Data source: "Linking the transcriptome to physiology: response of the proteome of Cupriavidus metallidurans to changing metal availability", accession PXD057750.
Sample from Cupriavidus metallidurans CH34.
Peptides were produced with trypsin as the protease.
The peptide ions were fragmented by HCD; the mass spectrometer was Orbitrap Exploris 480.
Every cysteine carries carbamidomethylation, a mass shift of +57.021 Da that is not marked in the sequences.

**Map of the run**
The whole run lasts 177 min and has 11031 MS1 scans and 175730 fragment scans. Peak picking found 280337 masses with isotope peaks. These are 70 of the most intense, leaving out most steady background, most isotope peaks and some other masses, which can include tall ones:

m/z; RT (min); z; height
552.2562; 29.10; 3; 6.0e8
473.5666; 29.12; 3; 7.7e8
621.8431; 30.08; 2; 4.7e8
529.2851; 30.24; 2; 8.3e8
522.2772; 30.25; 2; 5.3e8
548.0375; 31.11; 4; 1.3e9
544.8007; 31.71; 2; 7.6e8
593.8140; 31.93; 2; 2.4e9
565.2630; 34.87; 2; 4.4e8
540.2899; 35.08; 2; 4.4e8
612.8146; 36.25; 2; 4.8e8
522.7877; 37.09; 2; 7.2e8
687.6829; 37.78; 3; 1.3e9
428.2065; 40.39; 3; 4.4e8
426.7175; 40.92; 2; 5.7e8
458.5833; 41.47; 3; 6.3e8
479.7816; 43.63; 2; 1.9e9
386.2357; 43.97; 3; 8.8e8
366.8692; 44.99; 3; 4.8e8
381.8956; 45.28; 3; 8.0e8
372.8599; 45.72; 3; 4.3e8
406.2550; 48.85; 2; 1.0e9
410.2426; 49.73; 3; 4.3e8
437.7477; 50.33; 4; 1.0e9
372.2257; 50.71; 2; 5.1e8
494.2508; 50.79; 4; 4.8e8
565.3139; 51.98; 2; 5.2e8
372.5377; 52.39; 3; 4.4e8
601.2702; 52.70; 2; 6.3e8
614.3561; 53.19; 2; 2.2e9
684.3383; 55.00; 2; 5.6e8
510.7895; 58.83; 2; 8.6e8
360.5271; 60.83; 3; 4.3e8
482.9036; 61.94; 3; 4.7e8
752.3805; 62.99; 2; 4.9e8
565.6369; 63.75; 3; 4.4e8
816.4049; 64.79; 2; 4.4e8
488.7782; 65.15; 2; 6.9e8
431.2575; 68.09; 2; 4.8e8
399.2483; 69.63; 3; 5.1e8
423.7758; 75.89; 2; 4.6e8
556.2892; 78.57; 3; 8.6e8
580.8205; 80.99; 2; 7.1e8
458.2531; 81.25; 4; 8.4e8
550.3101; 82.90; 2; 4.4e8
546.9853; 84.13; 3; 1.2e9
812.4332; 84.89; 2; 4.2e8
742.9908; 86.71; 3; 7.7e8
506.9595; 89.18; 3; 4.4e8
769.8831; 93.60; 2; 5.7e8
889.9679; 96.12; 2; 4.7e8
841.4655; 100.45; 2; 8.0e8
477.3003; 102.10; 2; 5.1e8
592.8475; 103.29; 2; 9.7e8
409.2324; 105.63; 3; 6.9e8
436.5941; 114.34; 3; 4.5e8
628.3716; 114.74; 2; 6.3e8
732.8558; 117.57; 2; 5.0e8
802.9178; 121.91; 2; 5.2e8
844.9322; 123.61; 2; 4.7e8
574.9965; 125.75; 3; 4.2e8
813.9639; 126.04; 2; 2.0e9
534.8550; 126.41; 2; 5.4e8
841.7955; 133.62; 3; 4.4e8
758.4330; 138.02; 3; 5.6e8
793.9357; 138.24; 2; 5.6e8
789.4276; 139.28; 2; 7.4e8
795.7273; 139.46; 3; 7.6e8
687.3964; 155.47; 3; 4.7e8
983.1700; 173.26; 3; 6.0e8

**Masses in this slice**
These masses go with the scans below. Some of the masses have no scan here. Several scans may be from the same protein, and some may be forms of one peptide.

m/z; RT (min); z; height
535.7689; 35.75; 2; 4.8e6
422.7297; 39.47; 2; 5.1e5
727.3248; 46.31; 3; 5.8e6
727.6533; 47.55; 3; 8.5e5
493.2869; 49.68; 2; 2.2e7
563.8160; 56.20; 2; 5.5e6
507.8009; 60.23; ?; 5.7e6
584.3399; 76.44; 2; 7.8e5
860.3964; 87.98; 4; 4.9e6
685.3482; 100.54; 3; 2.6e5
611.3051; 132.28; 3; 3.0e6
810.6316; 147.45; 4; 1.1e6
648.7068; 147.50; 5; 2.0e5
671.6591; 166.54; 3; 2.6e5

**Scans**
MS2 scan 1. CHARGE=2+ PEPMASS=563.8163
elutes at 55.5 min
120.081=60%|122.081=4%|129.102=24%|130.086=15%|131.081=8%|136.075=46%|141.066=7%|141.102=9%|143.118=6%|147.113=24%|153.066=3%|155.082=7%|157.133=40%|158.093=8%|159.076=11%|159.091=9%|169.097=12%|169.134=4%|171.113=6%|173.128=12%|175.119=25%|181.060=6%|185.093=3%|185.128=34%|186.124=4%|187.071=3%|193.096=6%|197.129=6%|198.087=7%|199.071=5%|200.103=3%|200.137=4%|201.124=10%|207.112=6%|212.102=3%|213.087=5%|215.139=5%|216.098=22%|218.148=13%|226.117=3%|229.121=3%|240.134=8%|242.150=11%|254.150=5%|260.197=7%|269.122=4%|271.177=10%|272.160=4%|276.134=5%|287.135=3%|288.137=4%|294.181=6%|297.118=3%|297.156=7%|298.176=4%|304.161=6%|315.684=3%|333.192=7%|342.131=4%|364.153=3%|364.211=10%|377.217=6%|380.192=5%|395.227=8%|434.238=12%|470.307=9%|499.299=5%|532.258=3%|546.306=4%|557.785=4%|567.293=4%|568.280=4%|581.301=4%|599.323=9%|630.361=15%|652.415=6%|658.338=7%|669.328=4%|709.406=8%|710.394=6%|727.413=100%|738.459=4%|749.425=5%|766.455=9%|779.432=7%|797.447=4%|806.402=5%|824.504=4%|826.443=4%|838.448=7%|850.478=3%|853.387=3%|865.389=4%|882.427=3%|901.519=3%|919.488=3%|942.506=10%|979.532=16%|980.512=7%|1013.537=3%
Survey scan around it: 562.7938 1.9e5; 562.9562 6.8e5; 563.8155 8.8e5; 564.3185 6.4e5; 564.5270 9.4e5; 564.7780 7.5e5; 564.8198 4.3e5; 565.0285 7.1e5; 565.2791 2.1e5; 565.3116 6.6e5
Rank 1: LASQPPVTWK - 99%
Source protein: 5-methyltetrahydropteroyltriglutamate--homocysteine methyltransferase (metE, Q1LEK0)
Matched peaks: [(727.413, "y6"), (157.133, "a2"), (185.128, "b2"), (129.102, "y1-H2O"), (147.113, "y1"), (130.086, "y1-NH3"), (630.361, "y5"), (434.238, "y3"), (364.211, "y6²⁺"), (942.506, "y8"), (159.091, "Imm-W"), (709.406, "y6-H2O"), (395.227, "PPVT internal"), (333.192, "y2"), (980.512, "b9"), (838.448, "y7-NH3"), (294.181, "PPV internal"), (710.394, "y6-NH3"), (254.150, "b3-H2O"), (272.160, "b3"), (298.176, "PVT internal"), (269.122, "ASQ-H2O internal"), (1013.537, "y9"), (287.135, "ASQ internal"), (315.684, "y5²⁺")]

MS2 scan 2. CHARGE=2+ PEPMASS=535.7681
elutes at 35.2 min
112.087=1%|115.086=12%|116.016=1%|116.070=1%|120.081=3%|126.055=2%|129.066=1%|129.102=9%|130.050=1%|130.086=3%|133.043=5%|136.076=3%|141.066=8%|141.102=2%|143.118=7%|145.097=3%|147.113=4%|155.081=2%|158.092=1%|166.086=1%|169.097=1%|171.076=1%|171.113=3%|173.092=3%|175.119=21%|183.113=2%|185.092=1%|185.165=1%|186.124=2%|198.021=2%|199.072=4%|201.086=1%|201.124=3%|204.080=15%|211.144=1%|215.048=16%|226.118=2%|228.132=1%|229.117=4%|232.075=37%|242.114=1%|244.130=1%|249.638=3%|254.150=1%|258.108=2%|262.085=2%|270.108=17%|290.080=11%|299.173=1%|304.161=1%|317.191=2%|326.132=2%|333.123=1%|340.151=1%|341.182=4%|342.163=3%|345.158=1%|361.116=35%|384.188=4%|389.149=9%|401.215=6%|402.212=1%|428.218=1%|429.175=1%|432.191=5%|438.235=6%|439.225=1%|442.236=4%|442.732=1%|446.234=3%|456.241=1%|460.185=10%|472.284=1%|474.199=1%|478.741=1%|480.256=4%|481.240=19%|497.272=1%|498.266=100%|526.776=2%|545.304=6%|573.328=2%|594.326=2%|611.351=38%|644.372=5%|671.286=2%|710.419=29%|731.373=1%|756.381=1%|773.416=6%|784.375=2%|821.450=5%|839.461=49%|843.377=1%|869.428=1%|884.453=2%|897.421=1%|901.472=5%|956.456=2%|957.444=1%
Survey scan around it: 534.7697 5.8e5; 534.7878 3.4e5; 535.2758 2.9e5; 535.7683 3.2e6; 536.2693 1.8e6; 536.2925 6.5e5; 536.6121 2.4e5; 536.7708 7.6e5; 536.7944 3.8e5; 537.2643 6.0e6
Rank 1: ACEVIPPER - 99%
Source protein: 5-methyltetrahydropteroyltriglutamate--homocysteine methyltransferase (metE, Q1LEK0)
Matched peaks: [(498.266, "y4"), (839.461, "y7"), (611.351, "y5"), (232.075, "b2"), (361.116, "b3"), (710.419, "y6"), (175.119, "y1"), (481.240, "y4-NH3"), (204.080, "a2"), (290.080, "CE internal"), (460.185, "b4"), (389.149, "CEV internal"), (401.215, "y3"), (821.450, "y7-H2O"), (133.043, "Imm-C(cam)"), (432.191, "a4"), (384.188, "y3-NH3"), (229.117, "EV internal"), (480.256, "y4-H2O"), (201.124, "EV-CO internal"), (249.638, "y4²⁺"), (262.085, "CE-CO internal"), (594.326, "y5-NH3"), (333.123, "a3"), (211.144, "IP internal"), (158.092, "y1-NH3"), (112.087, "Imm-R-NH3"), (304.161, "y2")]

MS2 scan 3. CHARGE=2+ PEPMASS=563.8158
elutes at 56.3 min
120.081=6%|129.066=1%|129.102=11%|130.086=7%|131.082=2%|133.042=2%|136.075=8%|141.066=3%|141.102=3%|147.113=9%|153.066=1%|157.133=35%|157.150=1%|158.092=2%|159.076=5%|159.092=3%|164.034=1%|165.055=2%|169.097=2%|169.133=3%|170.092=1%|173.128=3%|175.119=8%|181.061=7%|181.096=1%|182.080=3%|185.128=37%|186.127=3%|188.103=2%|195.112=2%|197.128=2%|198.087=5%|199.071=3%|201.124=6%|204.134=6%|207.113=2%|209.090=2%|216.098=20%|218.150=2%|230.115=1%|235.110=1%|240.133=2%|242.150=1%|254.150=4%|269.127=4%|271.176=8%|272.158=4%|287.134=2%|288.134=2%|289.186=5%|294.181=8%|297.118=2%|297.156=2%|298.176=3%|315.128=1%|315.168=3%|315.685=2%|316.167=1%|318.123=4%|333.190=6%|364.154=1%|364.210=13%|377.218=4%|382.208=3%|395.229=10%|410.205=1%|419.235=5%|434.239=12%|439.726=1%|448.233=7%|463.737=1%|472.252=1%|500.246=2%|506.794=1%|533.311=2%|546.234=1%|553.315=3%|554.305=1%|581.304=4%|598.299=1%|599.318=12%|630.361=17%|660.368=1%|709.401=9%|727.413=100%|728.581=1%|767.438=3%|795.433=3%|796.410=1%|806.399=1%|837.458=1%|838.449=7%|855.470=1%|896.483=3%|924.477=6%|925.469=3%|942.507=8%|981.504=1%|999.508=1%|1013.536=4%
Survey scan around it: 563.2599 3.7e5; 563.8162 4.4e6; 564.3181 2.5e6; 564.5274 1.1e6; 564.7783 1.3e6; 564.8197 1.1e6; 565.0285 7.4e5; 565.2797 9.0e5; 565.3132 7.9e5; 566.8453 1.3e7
The same precursor as scan 1. The peaks in common include scan 1's y2, y3, y5, y5²⁺, y6, y6²⁺, y8 and y9.
Rank 1: LASQPPVTWK - 99%
Source protein: 5-methyltetrahydropteroyltriglutamate--homocysteine methyltransferase (metE, Q1LEK0)
Matched peaks: [(727.413, "y6"), (185.128, "b2"), (157.133, "a2"), (216.098, "SQ internal"), (630.361, "y5"), (364.210, "y6²⁺"), (434.239, "y3"), (129.102, "y1-H2O"), (395.229, "PPVT internal"), (709.401, "y6-H2O"), (147.113, "y1"), (294.181, "PPV internal"), (942.507, "y8"), (838.449, "y7-NH3"), (130.086, "y1-NH3"), (333.190, "y2"), (201.124, "VT internal"), (159.076, "AS internal"), (198.087, "SQ-H2O internal"), (419.235, "y7-H2O²⁺"), (254.150, "b3-H2O"), (1013.536, "y9"), (272.158, "b3"), (269.127, "ASQ-H2O internal"), (581.304, "PPVTW internal"), (173.128, "VT-CO internal"), (169.133, "PV-CO internal"), (382.208, "b4-H2O"), (298.176, "PVT internal"), (159.092, "Imm-W"), (141.066, "AS-H2O internal"), (925.469, "y8-NH3"), (131.082, "AS-CO internal"), (315.685, "y5²⁺"), (288.134, "TW internal"), (197.128, "PV internal"), (533.311, "y4"), (287.134, "ASQ internal"), (188.103, "SQ-CO internal"), (195.112, "PP internal"), (837.458, "y7-H2O"), (316.167, "y2-NH3"), (855.470, "y7"), (410.205, "SQPP internal")]

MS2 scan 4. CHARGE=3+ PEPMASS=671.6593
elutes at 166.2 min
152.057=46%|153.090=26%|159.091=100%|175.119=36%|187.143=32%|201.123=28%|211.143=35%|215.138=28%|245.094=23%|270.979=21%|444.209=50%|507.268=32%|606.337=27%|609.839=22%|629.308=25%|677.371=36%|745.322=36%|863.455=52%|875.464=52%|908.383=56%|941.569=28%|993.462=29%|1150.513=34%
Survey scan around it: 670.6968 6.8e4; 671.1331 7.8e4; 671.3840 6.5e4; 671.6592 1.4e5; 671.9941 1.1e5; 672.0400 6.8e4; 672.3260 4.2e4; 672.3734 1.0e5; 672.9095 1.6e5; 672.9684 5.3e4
Rank 1: RDDWTAYLEWAVNAFR - 90%
Source protein: 5-methyltetrahydropteroyltriglutamate--homocysteine methyltransferase (metE, Q1LEK0)
Matched peaks: [(159.091, "Imm-W"), (908.383, "b7"), (863.455, "y7"), (745.322, "b6"), (175.119, "y1"), (677.371, "y6"), (1150.513, "b9"), (507.268, "y4"), (606.337, "y5")]

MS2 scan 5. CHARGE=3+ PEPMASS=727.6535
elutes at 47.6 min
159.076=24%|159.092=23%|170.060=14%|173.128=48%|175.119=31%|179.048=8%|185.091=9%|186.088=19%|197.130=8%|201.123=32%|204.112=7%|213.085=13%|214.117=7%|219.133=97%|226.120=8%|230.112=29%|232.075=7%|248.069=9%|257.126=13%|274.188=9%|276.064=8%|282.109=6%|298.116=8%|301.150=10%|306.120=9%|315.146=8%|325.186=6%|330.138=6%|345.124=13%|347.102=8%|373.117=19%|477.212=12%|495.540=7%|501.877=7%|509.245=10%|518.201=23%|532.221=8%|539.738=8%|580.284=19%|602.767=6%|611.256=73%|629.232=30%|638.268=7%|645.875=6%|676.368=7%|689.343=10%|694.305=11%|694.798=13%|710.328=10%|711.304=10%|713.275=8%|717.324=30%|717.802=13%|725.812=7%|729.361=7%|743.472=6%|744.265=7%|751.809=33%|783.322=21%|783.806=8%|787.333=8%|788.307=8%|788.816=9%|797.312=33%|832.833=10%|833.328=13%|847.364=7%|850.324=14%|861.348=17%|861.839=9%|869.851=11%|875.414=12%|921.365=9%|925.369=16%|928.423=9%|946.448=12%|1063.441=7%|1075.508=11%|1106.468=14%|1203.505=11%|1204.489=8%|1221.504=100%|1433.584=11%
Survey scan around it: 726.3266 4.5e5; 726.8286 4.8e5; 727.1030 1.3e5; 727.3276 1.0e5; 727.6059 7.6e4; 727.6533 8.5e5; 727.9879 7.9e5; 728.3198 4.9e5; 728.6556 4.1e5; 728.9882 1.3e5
Rank 1: SAAAAHAHGTACDPN(+0.98)CAGQLSI - 95%
Source protein: 5-methyltetrahydropteroyltriglutamate--homocysteine methyltransferase (metE, Q1LEK0)
Matched peaks: [(1221.504, "b13"), (219.133, "y2"), (611.256, "b13²⁺"), (797.312, "b16²⁺"), (201.123, "y2-H2O"), (629.232, "PN(+0.98)CAGQ internal"), (230.112, "b3"), (159.076, "b2"), (580.284, "b7"), (373.117, "CDP internal"), (186.088, "GQ internal"), (861.348, "b18²⁺"), (925.369, "b19²⁺"), (1106.468, "b12"), (257.126, "AGQ internal"), (833.328, "b17²⁺+i"), (213.085, "DP internal"), (875.414, "b10"), (946.448, "b11"), (1203.505, "b13-H2O"), (1433.584, "b15"), (832.833, "b17²⁺"), (301.150, "b4"), (509.245, "b6"), (185.091, "DP-CO internal"), (248.069, "CD-CO internal"), (276.064, "CD internal"), (347.102, "ACD internal"), (788.307, "b16-H2O²⁺"), (214.117, "AAA internal"), (232.075, "AC internal")]

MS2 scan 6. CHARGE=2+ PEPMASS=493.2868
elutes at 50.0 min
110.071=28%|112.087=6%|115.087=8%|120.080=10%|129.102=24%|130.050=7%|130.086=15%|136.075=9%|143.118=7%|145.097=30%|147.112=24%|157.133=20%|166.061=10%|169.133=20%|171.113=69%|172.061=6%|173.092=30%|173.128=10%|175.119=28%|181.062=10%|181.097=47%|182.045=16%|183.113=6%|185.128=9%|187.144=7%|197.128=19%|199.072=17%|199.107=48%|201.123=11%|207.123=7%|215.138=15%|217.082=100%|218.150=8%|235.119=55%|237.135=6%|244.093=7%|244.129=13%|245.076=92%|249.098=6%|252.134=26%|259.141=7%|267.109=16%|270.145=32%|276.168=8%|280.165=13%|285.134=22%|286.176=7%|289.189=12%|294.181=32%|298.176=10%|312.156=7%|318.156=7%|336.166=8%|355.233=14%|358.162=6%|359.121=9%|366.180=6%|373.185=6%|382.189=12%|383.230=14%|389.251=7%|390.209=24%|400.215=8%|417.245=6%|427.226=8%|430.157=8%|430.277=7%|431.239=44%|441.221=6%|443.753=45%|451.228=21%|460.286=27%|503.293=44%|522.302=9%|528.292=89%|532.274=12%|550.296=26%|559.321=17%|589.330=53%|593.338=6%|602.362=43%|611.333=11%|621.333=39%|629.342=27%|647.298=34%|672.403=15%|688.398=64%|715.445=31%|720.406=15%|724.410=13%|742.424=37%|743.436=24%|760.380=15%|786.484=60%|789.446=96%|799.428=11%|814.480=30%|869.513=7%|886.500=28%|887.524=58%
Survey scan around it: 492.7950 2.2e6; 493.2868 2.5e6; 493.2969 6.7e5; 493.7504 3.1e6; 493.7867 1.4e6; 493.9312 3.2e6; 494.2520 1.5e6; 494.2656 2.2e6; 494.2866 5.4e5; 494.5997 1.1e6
Rank 1: VPTVEAITR - 99%
Source protein: 5-methyltetrahydropteroyltriglutamate--homocysteine methyltransferase (metE, Q1LEK0)
Matched peaks: [(789.446, "y7"), (688.398, "y6"), (589.330, "y5"), (443.753, "y8²⁺"), (175.119, "y1"), (886.500, "y8"), (460.286, "y4"), (169.133, "a2"), (197.128, "b2"), (280.165, "b3-H2O"), (298.176, "b3"), (276.168, "y2"), (389.251, "y3"), (259.141, "y2-NH3"), (112.087, "Imm-R-NH3")]
Likely interfering peptide: PTALVLGASR, 2+, precursor 492.79. Ions: b2 199.107, b3 270.145, b4 383.230, y4 390.209, y5 503.293, y6 602.362, y7 715.445, y8 786.484, y9 887.524

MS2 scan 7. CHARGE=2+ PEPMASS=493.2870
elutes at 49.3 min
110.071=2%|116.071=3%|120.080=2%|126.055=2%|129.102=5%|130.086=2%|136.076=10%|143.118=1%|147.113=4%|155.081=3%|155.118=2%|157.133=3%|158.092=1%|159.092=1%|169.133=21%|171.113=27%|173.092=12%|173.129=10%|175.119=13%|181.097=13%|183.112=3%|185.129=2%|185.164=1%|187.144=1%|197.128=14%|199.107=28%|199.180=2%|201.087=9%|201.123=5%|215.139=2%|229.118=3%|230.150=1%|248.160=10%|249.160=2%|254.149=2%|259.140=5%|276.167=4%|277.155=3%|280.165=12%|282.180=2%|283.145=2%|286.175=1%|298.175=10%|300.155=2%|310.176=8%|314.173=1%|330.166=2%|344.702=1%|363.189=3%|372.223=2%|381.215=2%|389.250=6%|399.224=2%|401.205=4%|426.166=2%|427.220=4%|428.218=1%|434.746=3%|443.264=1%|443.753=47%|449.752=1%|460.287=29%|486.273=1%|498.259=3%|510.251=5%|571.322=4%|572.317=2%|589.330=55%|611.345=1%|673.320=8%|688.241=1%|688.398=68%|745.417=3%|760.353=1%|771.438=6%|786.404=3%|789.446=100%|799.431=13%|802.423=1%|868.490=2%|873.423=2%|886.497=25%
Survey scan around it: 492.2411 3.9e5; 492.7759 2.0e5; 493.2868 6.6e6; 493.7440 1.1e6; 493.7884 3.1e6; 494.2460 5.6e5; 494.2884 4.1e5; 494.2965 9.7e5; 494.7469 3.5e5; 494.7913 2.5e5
Same precursor as scan 6. Recurring here: that scan's y2, y3, y4, y5, y6, y7, y8 and y8²⁺.
Rank 1: VPTVEAITR - 99%
Source protein: 5-methyltetrahydropteroyltriglutamate--homocysteine methyltransferase (metE, Q1LEK0)
Matched peaks: [(789.446, "y7"), (688.398, "y6"), (589.330, "y5"), (443.753, "y8²⁺"), (460.287, "y4"), (199.107, "PT internal"), (171.113, "PT-CO internal"), (886.497, "y8"), (169.133, "a2"), (197.128, "b2"), (181.097, "PT-H2O internal"), (175.119, "y1"), (280.165, "b3-H2O"), (298.175, "b3"), (173.129, "TV-CO internal"), (771.438, "y7-H2O"), (389.250, "y3"), (201.123, "TV internal"), (259.140, "y2-NH3"), (276.167, "y2"), (427.220, "PTVE internal"), (571.322, "y5-H2O"), (401.205, "TVEA internal"), (183.112, "TV-H2O internal"), (434.746, "y8-H2O²⁺"), (229.118, "VE internal"), (157.133, "AI-CO internal"), (498.259, "PTVEA internal"), (300.155, "VEA internal"), (185.129, "AI internal"), (372.223, "y3-NH3"), (215.139, "IT internal"), (868.490, "y8-H2O"), (330.166, "TVE internal"), (158.092, "y1-NH3"), (344.702, "y6²⁺"), (443.264, "y4-NH3"), (286.175, "AIT internal"), (187.144, "IT-CO internal")]
Likely interfering peptide: AEIYFDTK, 2+, precursor 493.74. Ions: y1 147.113, b2 201.087, y2 248.160, b3 314.173, y3 363.189, y4 510.251, y5 673.320, y6 786.404

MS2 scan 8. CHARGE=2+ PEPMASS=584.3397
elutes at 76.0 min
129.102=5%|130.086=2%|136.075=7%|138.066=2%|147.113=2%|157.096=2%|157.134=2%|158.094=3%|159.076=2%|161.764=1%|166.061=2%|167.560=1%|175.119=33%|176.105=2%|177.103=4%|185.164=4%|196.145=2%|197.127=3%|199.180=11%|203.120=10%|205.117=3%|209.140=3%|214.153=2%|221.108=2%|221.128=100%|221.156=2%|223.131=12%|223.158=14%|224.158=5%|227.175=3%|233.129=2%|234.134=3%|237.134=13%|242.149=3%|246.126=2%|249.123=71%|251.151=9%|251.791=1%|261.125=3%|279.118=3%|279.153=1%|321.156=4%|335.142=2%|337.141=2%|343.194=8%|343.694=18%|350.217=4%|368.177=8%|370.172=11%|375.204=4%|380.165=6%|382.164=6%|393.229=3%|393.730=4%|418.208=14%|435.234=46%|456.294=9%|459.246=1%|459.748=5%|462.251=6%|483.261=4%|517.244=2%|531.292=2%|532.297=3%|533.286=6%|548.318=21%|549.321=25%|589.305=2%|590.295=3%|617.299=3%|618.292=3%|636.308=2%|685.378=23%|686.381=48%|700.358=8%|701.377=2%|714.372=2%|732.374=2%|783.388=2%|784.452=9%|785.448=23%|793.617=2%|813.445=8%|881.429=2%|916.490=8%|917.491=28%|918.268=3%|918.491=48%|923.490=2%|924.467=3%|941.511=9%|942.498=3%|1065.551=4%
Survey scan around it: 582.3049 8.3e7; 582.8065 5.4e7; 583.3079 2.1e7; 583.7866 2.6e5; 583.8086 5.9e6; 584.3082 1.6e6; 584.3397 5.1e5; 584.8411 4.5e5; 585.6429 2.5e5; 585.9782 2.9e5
Rank 1: IIQIDEPALR - 90%
Source protein: 5-methyltetrahydropteroyltriglutamate--homocysteine methyltransferase (metE, Q1LEK0)
Matched peaks: [(175.119, "y1"), (199.180, "a2"), (941.511, "y8"), (456.294, "y4"), (700.358, "y6"), (813.445, "y7"), (462.251, "y8-H2O²⁺"), (158.094, "y1-NH3"), (227.175, "b2"), (924.467, "y8-NH3"), (923.490, "y8-H2O")]

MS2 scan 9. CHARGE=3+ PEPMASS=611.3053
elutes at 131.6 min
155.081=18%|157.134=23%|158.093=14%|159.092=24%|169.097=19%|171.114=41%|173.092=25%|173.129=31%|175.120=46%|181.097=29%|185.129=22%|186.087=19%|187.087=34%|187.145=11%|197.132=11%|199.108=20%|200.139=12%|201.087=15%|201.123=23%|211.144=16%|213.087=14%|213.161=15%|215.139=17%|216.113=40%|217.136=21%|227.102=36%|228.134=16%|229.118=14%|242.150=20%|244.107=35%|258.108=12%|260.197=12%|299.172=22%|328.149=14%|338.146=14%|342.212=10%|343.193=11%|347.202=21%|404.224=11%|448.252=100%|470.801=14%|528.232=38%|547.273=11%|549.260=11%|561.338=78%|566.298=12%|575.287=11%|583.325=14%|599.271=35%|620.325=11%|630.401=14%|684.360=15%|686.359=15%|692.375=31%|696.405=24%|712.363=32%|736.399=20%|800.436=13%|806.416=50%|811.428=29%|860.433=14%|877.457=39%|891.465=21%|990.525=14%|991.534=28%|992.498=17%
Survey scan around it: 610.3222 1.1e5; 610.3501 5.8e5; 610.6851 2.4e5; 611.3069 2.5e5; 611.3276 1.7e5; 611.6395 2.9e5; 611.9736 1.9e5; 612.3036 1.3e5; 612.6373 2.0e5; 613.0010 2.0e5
Rank 1: GWPETEAALANMITATR - 99%
Source protein: 5-methyltetrahydropteroyltriglutamate--homocysteine methyltransferase (metE, Q1LEK0)
Matched peaks: [(448.252, "y4"), (561.338, "y5"), (806.416, "y7"), (175.120, "y1"), (216.113, "a2"), (877.457, "y8"), (528.232, "PETEA internal"), (599.271, "PETEAA internal"), (244.107, "b2"), (692.375, "y6"), (159.092, "Imm-W"), (299.172, "LAN internal"), (347.202, "y3"), (328.149, "PET internal"), (860.433, "y8-NH3"), (990.525, "y9"), (158.093, "y1-NH3")]

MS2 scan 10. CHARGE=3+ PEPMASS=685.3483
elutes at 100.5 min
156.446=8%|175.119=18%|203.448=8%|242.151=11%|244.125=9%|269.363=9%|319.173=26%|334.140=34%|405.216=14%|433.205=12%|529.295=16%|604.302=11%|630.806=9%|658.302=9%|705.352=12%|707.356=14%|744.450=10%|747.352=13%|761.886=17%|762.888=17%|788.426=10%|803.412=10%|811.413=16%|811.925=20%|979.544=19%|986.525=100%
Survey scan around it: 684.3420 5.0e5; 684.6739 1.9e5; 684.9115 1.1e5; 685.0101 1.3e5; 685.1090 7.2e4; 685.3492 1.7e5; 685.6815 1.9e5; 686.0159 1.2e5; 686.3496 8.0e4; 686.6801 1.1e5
Rank 1: ADFVVLDGNHPTLAGLDGSR - 90%
Source protein: Formiminoglutamate deiminase (hutF, Q1LJF2)
Matched peaks: [(986.525, "y10"), (334.140, "b3"), (319.173, "y3"), (175.119, "y1"), (761.886, "y15²⁺"), (811.413, "y16²⁺"), (405.216, "a4"), (433.205, "b4"), (705.352, "y14²⁺"), (242.151, "LAG internal"), (604.302, "y6"), (788.426, "y8")]

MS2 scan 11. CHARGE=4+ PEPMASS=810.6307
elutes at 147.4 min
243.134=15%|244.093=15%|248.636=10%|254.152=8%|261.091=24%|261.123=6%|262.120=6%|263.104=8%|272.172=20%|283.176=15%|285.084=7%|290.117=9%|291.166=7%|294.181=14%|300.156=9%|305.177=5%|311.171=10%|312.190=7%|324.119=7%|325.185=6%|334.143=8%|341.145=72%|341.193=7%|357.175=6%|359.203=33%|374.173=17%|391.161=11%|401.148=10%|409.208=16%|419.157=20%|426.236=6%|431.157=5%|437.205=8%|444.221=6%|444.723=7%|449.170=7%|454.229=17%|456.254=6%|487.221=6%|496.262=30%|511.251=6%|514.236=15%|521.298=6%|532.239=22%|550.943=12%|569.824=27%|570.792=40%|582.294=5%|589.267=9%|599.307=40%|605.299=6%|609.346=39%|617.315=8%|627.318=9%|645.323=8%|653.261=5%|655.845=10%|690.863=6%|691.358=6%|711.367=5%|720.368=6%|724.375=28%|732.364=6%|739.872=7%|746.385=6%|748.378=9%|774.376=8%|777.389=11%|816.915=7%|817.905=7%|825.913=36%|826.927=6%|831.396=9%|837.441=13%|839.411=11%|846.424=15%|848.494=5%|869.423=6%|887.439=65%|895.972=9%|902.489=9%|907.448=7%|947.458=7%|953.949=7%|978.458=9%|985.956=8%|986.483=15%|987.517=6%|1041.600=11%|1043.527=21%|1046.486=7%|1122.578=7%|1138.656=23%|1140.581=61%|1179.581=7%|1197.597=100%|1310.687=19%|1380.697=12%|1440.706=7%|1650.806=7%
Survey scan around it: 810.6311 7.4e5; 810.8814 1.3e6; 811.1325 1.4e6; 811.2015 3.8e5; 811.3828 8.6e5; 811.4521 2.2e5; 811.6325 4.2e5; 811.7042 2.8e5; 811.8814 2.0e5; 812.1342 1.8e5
Rank 1: SAMELLEGFGEFDYPNEIGPGVYDIHSPR - 99%
Source protein: 5-methyltetrahydropteroyltriglutamate--homocysteine methyltransferase (metE, Q1LEK0)
Matched peaks: [(1197.597, "y11"), (341.145, "PNE internal"), (887.439, "y7"), (1140.581, "y10"), (599.307, "y11²⁺"), (570.792, "y10²⁺"), (609.346, "y5"), (825.913, "y15²⁺"), (359.203, "y3"), (496.262, "y4"), (724.375, "y6"), (261.091, "ME internal"), (532.239, "b5"), (1043.527, "y9"), (272.172, "y2"), (419.157, "b4"), (1310.687, "y12"), (374.173, "MEL internal"), (454.229, "PNEI internal"), (244.093, "NE internal"), (243.134, "EL internal"), (514.236, "b5-H2O"), (550.943, "y15³⁺"), (777.389, "y14²⁺"), (391.161, "a4"), (655.845, "y12²⁺"), (401.148, "b4-H2O"), (248.636, "y4²⁺"), (311.171, "GPGV internal"), (978.458, "b9"), (831.396, "b8"), (627.318, "b6-H2O"), (290.117, "b3"), (300.156, "LEG internal"), (645.323, "b6"), (254.152, "PGV internal"), (774.376, "b7"), (263.104, "FD internal"), (907.448, "y16²⁺"), (816.915, "y15-H2O²⁺"), (341.193, "y3-H2O"), (1122.578, "y10-H2O"), (1179.581, "y11-H2O"), (449.170, "GEFD internal"), (1650.806, "y15"), (720.368, "y13²⁺"), (262.120, "a3"), (325.185, "IGPG internal"), (869.423, "y7-H2O"), (511.251, "PNEIG internal"), (357.175, "NEI internal"), (444.221, "y7²⁺"), (605.299, "y16³⁺"), (261.123, "YP internal"), (711.367, "y13-H2O²⁺"), (305.177, "y5²⁺")]

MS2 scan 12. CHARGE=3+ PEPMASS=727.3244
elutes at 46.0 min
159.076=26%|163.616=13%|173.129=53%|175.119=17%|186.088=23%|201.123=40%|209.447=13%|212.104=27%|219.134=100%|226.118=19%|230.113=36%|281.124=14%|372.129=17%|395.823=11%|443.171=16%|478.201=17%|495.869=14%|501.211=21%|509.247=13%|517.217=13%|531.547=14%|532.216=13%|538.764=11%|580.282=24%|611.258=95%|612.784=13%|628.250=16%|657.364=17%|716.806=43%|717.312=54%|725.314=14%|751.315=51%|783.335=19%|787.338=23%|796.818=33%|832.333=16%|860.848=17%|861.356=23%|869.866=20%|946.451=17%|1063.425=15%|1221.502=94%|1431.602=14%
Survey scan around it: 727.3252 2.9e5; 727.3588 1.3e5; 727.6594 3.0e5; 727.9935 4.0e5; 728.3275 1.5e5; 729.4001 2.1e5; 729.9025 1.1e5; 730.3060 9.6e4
Relative to scan 5, this peptide measures about 0.99 Da lighter. Recurring here: scan 5's b2, b3, b6, b7, b11, b13, b13²⁺ and y2. Moved by the same mass, divided by the ion's charge: that scan's b16²⁺ to 796.818, b17²⁺ to 832.333, b18²⁺ to 860.848.
Rank 1: SAAAAHAHGTACDPNCAGQLSI - 99%
Source protein: 5-methyltetrahydropteroyltriglutamate--homocysteine methyltransferase (metE, Q1LEK0)
Matched peaks: [(219.134, "y2"), (611.258, "b13²⁺"), (1221.502, "b13"), (717.312, "b15²⁺+i"), (716.806, "b15²⁺"), (201.123, "y2-H2O"), (230.113, "b3"), (796.818, "b16²⁺"), (212.104, "b3-H2O"), (159.076, "b2"), (580.282, "b7"), (186.088, "GQ internal"), (861.356, "b18²⁺+i"), (860.848, "b18²⁺"), (946.451, "b11"), (443.171, "PNCA internal"), (628.250, "PNCAGQ internal"), (832.333, "b17²⁺"), (509.247, "b6")]

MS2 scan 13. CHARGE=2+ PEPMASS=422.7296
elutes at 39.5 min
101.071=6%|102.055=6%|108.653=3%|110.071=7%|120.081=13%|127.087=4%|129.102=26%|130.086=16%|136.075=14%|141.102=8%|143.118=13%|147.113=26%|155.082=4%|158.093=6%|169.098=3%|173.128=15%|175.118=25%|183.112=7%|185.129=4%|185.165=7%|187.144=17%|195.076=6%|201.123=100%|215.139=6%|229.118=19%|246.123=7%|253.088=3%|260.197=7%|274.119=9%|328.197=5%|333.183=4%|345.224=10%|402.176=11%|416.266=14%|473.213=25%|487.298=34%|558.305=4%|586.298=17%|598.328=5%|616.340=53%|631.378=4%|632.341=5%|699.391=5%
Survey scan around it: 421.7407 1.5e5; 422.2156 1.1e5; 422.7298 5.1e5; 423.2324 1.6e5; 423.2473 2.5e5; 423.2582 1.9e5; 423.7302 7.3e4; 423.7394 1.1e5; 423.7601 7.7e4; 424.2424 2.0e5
Rank 1: DLEAAGIR - 98%
Source protein: 5-methyltetrahydropteroyltriglutamate--homocysteine methyltransferase (metE, Q1LEK0)
Matched peaks: [(201.123, "a2"), (616.340, "y6"), (487.298, "y5"), (175.118, "y1"), (229.118, "b2"), (345.224, "y3"), (102.055, "Imm-E"), (158.093, "y1-NH3"), (598.328, "y6-H2O"), (328.197, "y3-NH3")]

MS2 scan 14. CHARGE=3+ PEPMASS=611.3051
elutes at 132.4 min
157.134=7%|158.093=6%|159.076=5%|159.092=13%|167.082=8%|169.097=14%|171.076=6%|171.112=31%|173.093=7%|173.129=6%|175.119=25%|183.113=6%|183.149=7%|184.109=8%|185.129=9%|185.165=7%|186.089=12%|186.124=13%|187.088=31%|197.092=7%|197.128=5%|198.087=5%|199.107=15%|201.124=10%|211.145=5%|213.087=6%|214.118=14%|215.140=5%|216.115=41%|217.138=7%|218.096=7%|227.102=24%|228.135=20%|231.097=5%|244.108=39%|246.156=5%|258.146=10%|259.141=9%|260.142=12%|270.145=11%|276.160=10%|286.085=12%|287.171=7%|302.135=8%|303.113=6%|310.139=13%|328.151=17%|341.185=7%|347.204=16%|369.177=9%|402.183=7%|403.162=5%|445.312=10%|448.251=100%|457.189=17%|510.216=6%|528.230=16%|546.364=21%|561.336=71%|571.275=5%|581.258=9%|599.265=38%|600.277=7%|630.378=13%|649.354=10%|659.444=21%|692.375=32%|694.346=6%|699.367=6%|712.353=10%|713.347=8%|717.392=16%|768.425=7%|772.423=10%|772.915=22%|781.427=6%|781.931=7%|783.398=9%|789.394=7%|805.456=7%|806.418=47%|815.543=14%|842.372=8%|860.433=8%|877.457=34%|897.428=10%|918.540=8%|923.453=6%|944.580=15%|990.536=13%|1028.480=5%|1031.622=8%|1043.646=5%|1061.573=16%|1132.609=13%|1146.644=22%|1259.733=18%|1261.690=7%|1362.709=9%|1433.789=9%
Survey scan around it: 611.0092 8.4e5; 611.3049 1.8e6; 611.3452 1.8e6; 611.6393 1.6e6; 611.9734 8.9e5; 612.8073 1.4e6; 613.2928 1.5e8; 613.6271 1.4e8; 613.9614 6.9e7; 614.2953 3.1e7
Same precursor as scan 9. The peaks in common include scan 9's y1, y3, y4, y5, y6, y7, y8 and y9.
Rank 1: GWPETEAALANMITATR - 99%
Source protein: 5-methyltetrahydropteroyltriglutamate--homocysteine methyltransferase (metE, Q1LEK0)
Matched peaks: [(448.251, "y4"), (561.336, "y5"), (806.418, "y7"), (216.115, "a2"), (244.108, "b2"), (599.265, "PETEAA internal"), (877.457, "y8"), (692.375, "y6"), (175.119, "y1"), (457.189, "PETE internal"), (328.151, "PET internal"), (528.230, "PETEA internal"), (1061.573, "y10"), (347.204, "y3"), (1132.609, "y11"), (159.092, "Imm-W"), (310.139, "PET-H2O internal"), (990.536, "y9"), (1362.709, "y13"), (259.141, "y2-NH3"), (860.433, "y8-NH3"), (302.135, "TEA internal"), (842.372, "b8"), (789.394, "y7-NH3"), (158.093, "y1-NH3")]

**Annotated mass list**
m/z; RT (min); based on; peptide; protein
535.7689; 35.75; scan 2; ACEVIPPER; metE
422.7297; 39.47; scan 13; DLEAAGIR; metE
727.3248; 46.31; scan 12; SAAAAHAHGTACDPNCAGQLSI; metE
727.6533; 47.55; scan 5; SAAAAHAHGTACDPN(+0.98)CAGQLSI; metE
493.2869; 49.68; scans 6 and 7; VPTVEAITR; metE
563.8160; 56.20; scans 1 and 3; LASQPPVTWK; metE
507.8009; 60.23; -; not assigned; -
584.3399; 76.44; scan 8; IIQIDEPALR; metE
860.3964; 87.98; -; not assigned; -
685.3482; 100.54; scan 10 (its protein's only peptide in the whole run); ADFVVLDGNHPTLAGLDGSR; hutF (rests on one peptide)
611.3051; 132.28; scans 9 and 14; GWPETEAALANMITATR; metE
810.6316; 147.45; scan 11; SAMELLEGFGEFDYPNEIGPGVYDIHSPR; metE
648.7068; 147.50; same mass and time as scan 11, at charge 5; SAMELLEGFGEFDYPNEIGPGVYDIHSPR; metE
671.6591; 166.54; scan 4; RDDWTAYLEWAVNAFR; metE

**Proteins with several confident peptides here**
- Scans 1, 2, 3, 4, 5, 6, 7, 8, 9, 11, 12, 13 and 14: 9 peptides of 5-methyltetrahydropteroyltriglutamate--homocysteine methyltransferase (metE, Q1LEK0). These scans cover residues 594-611, 618-633, 676-713, 718-726, 739-755, 761-770 and 782-803 of its 803 residues.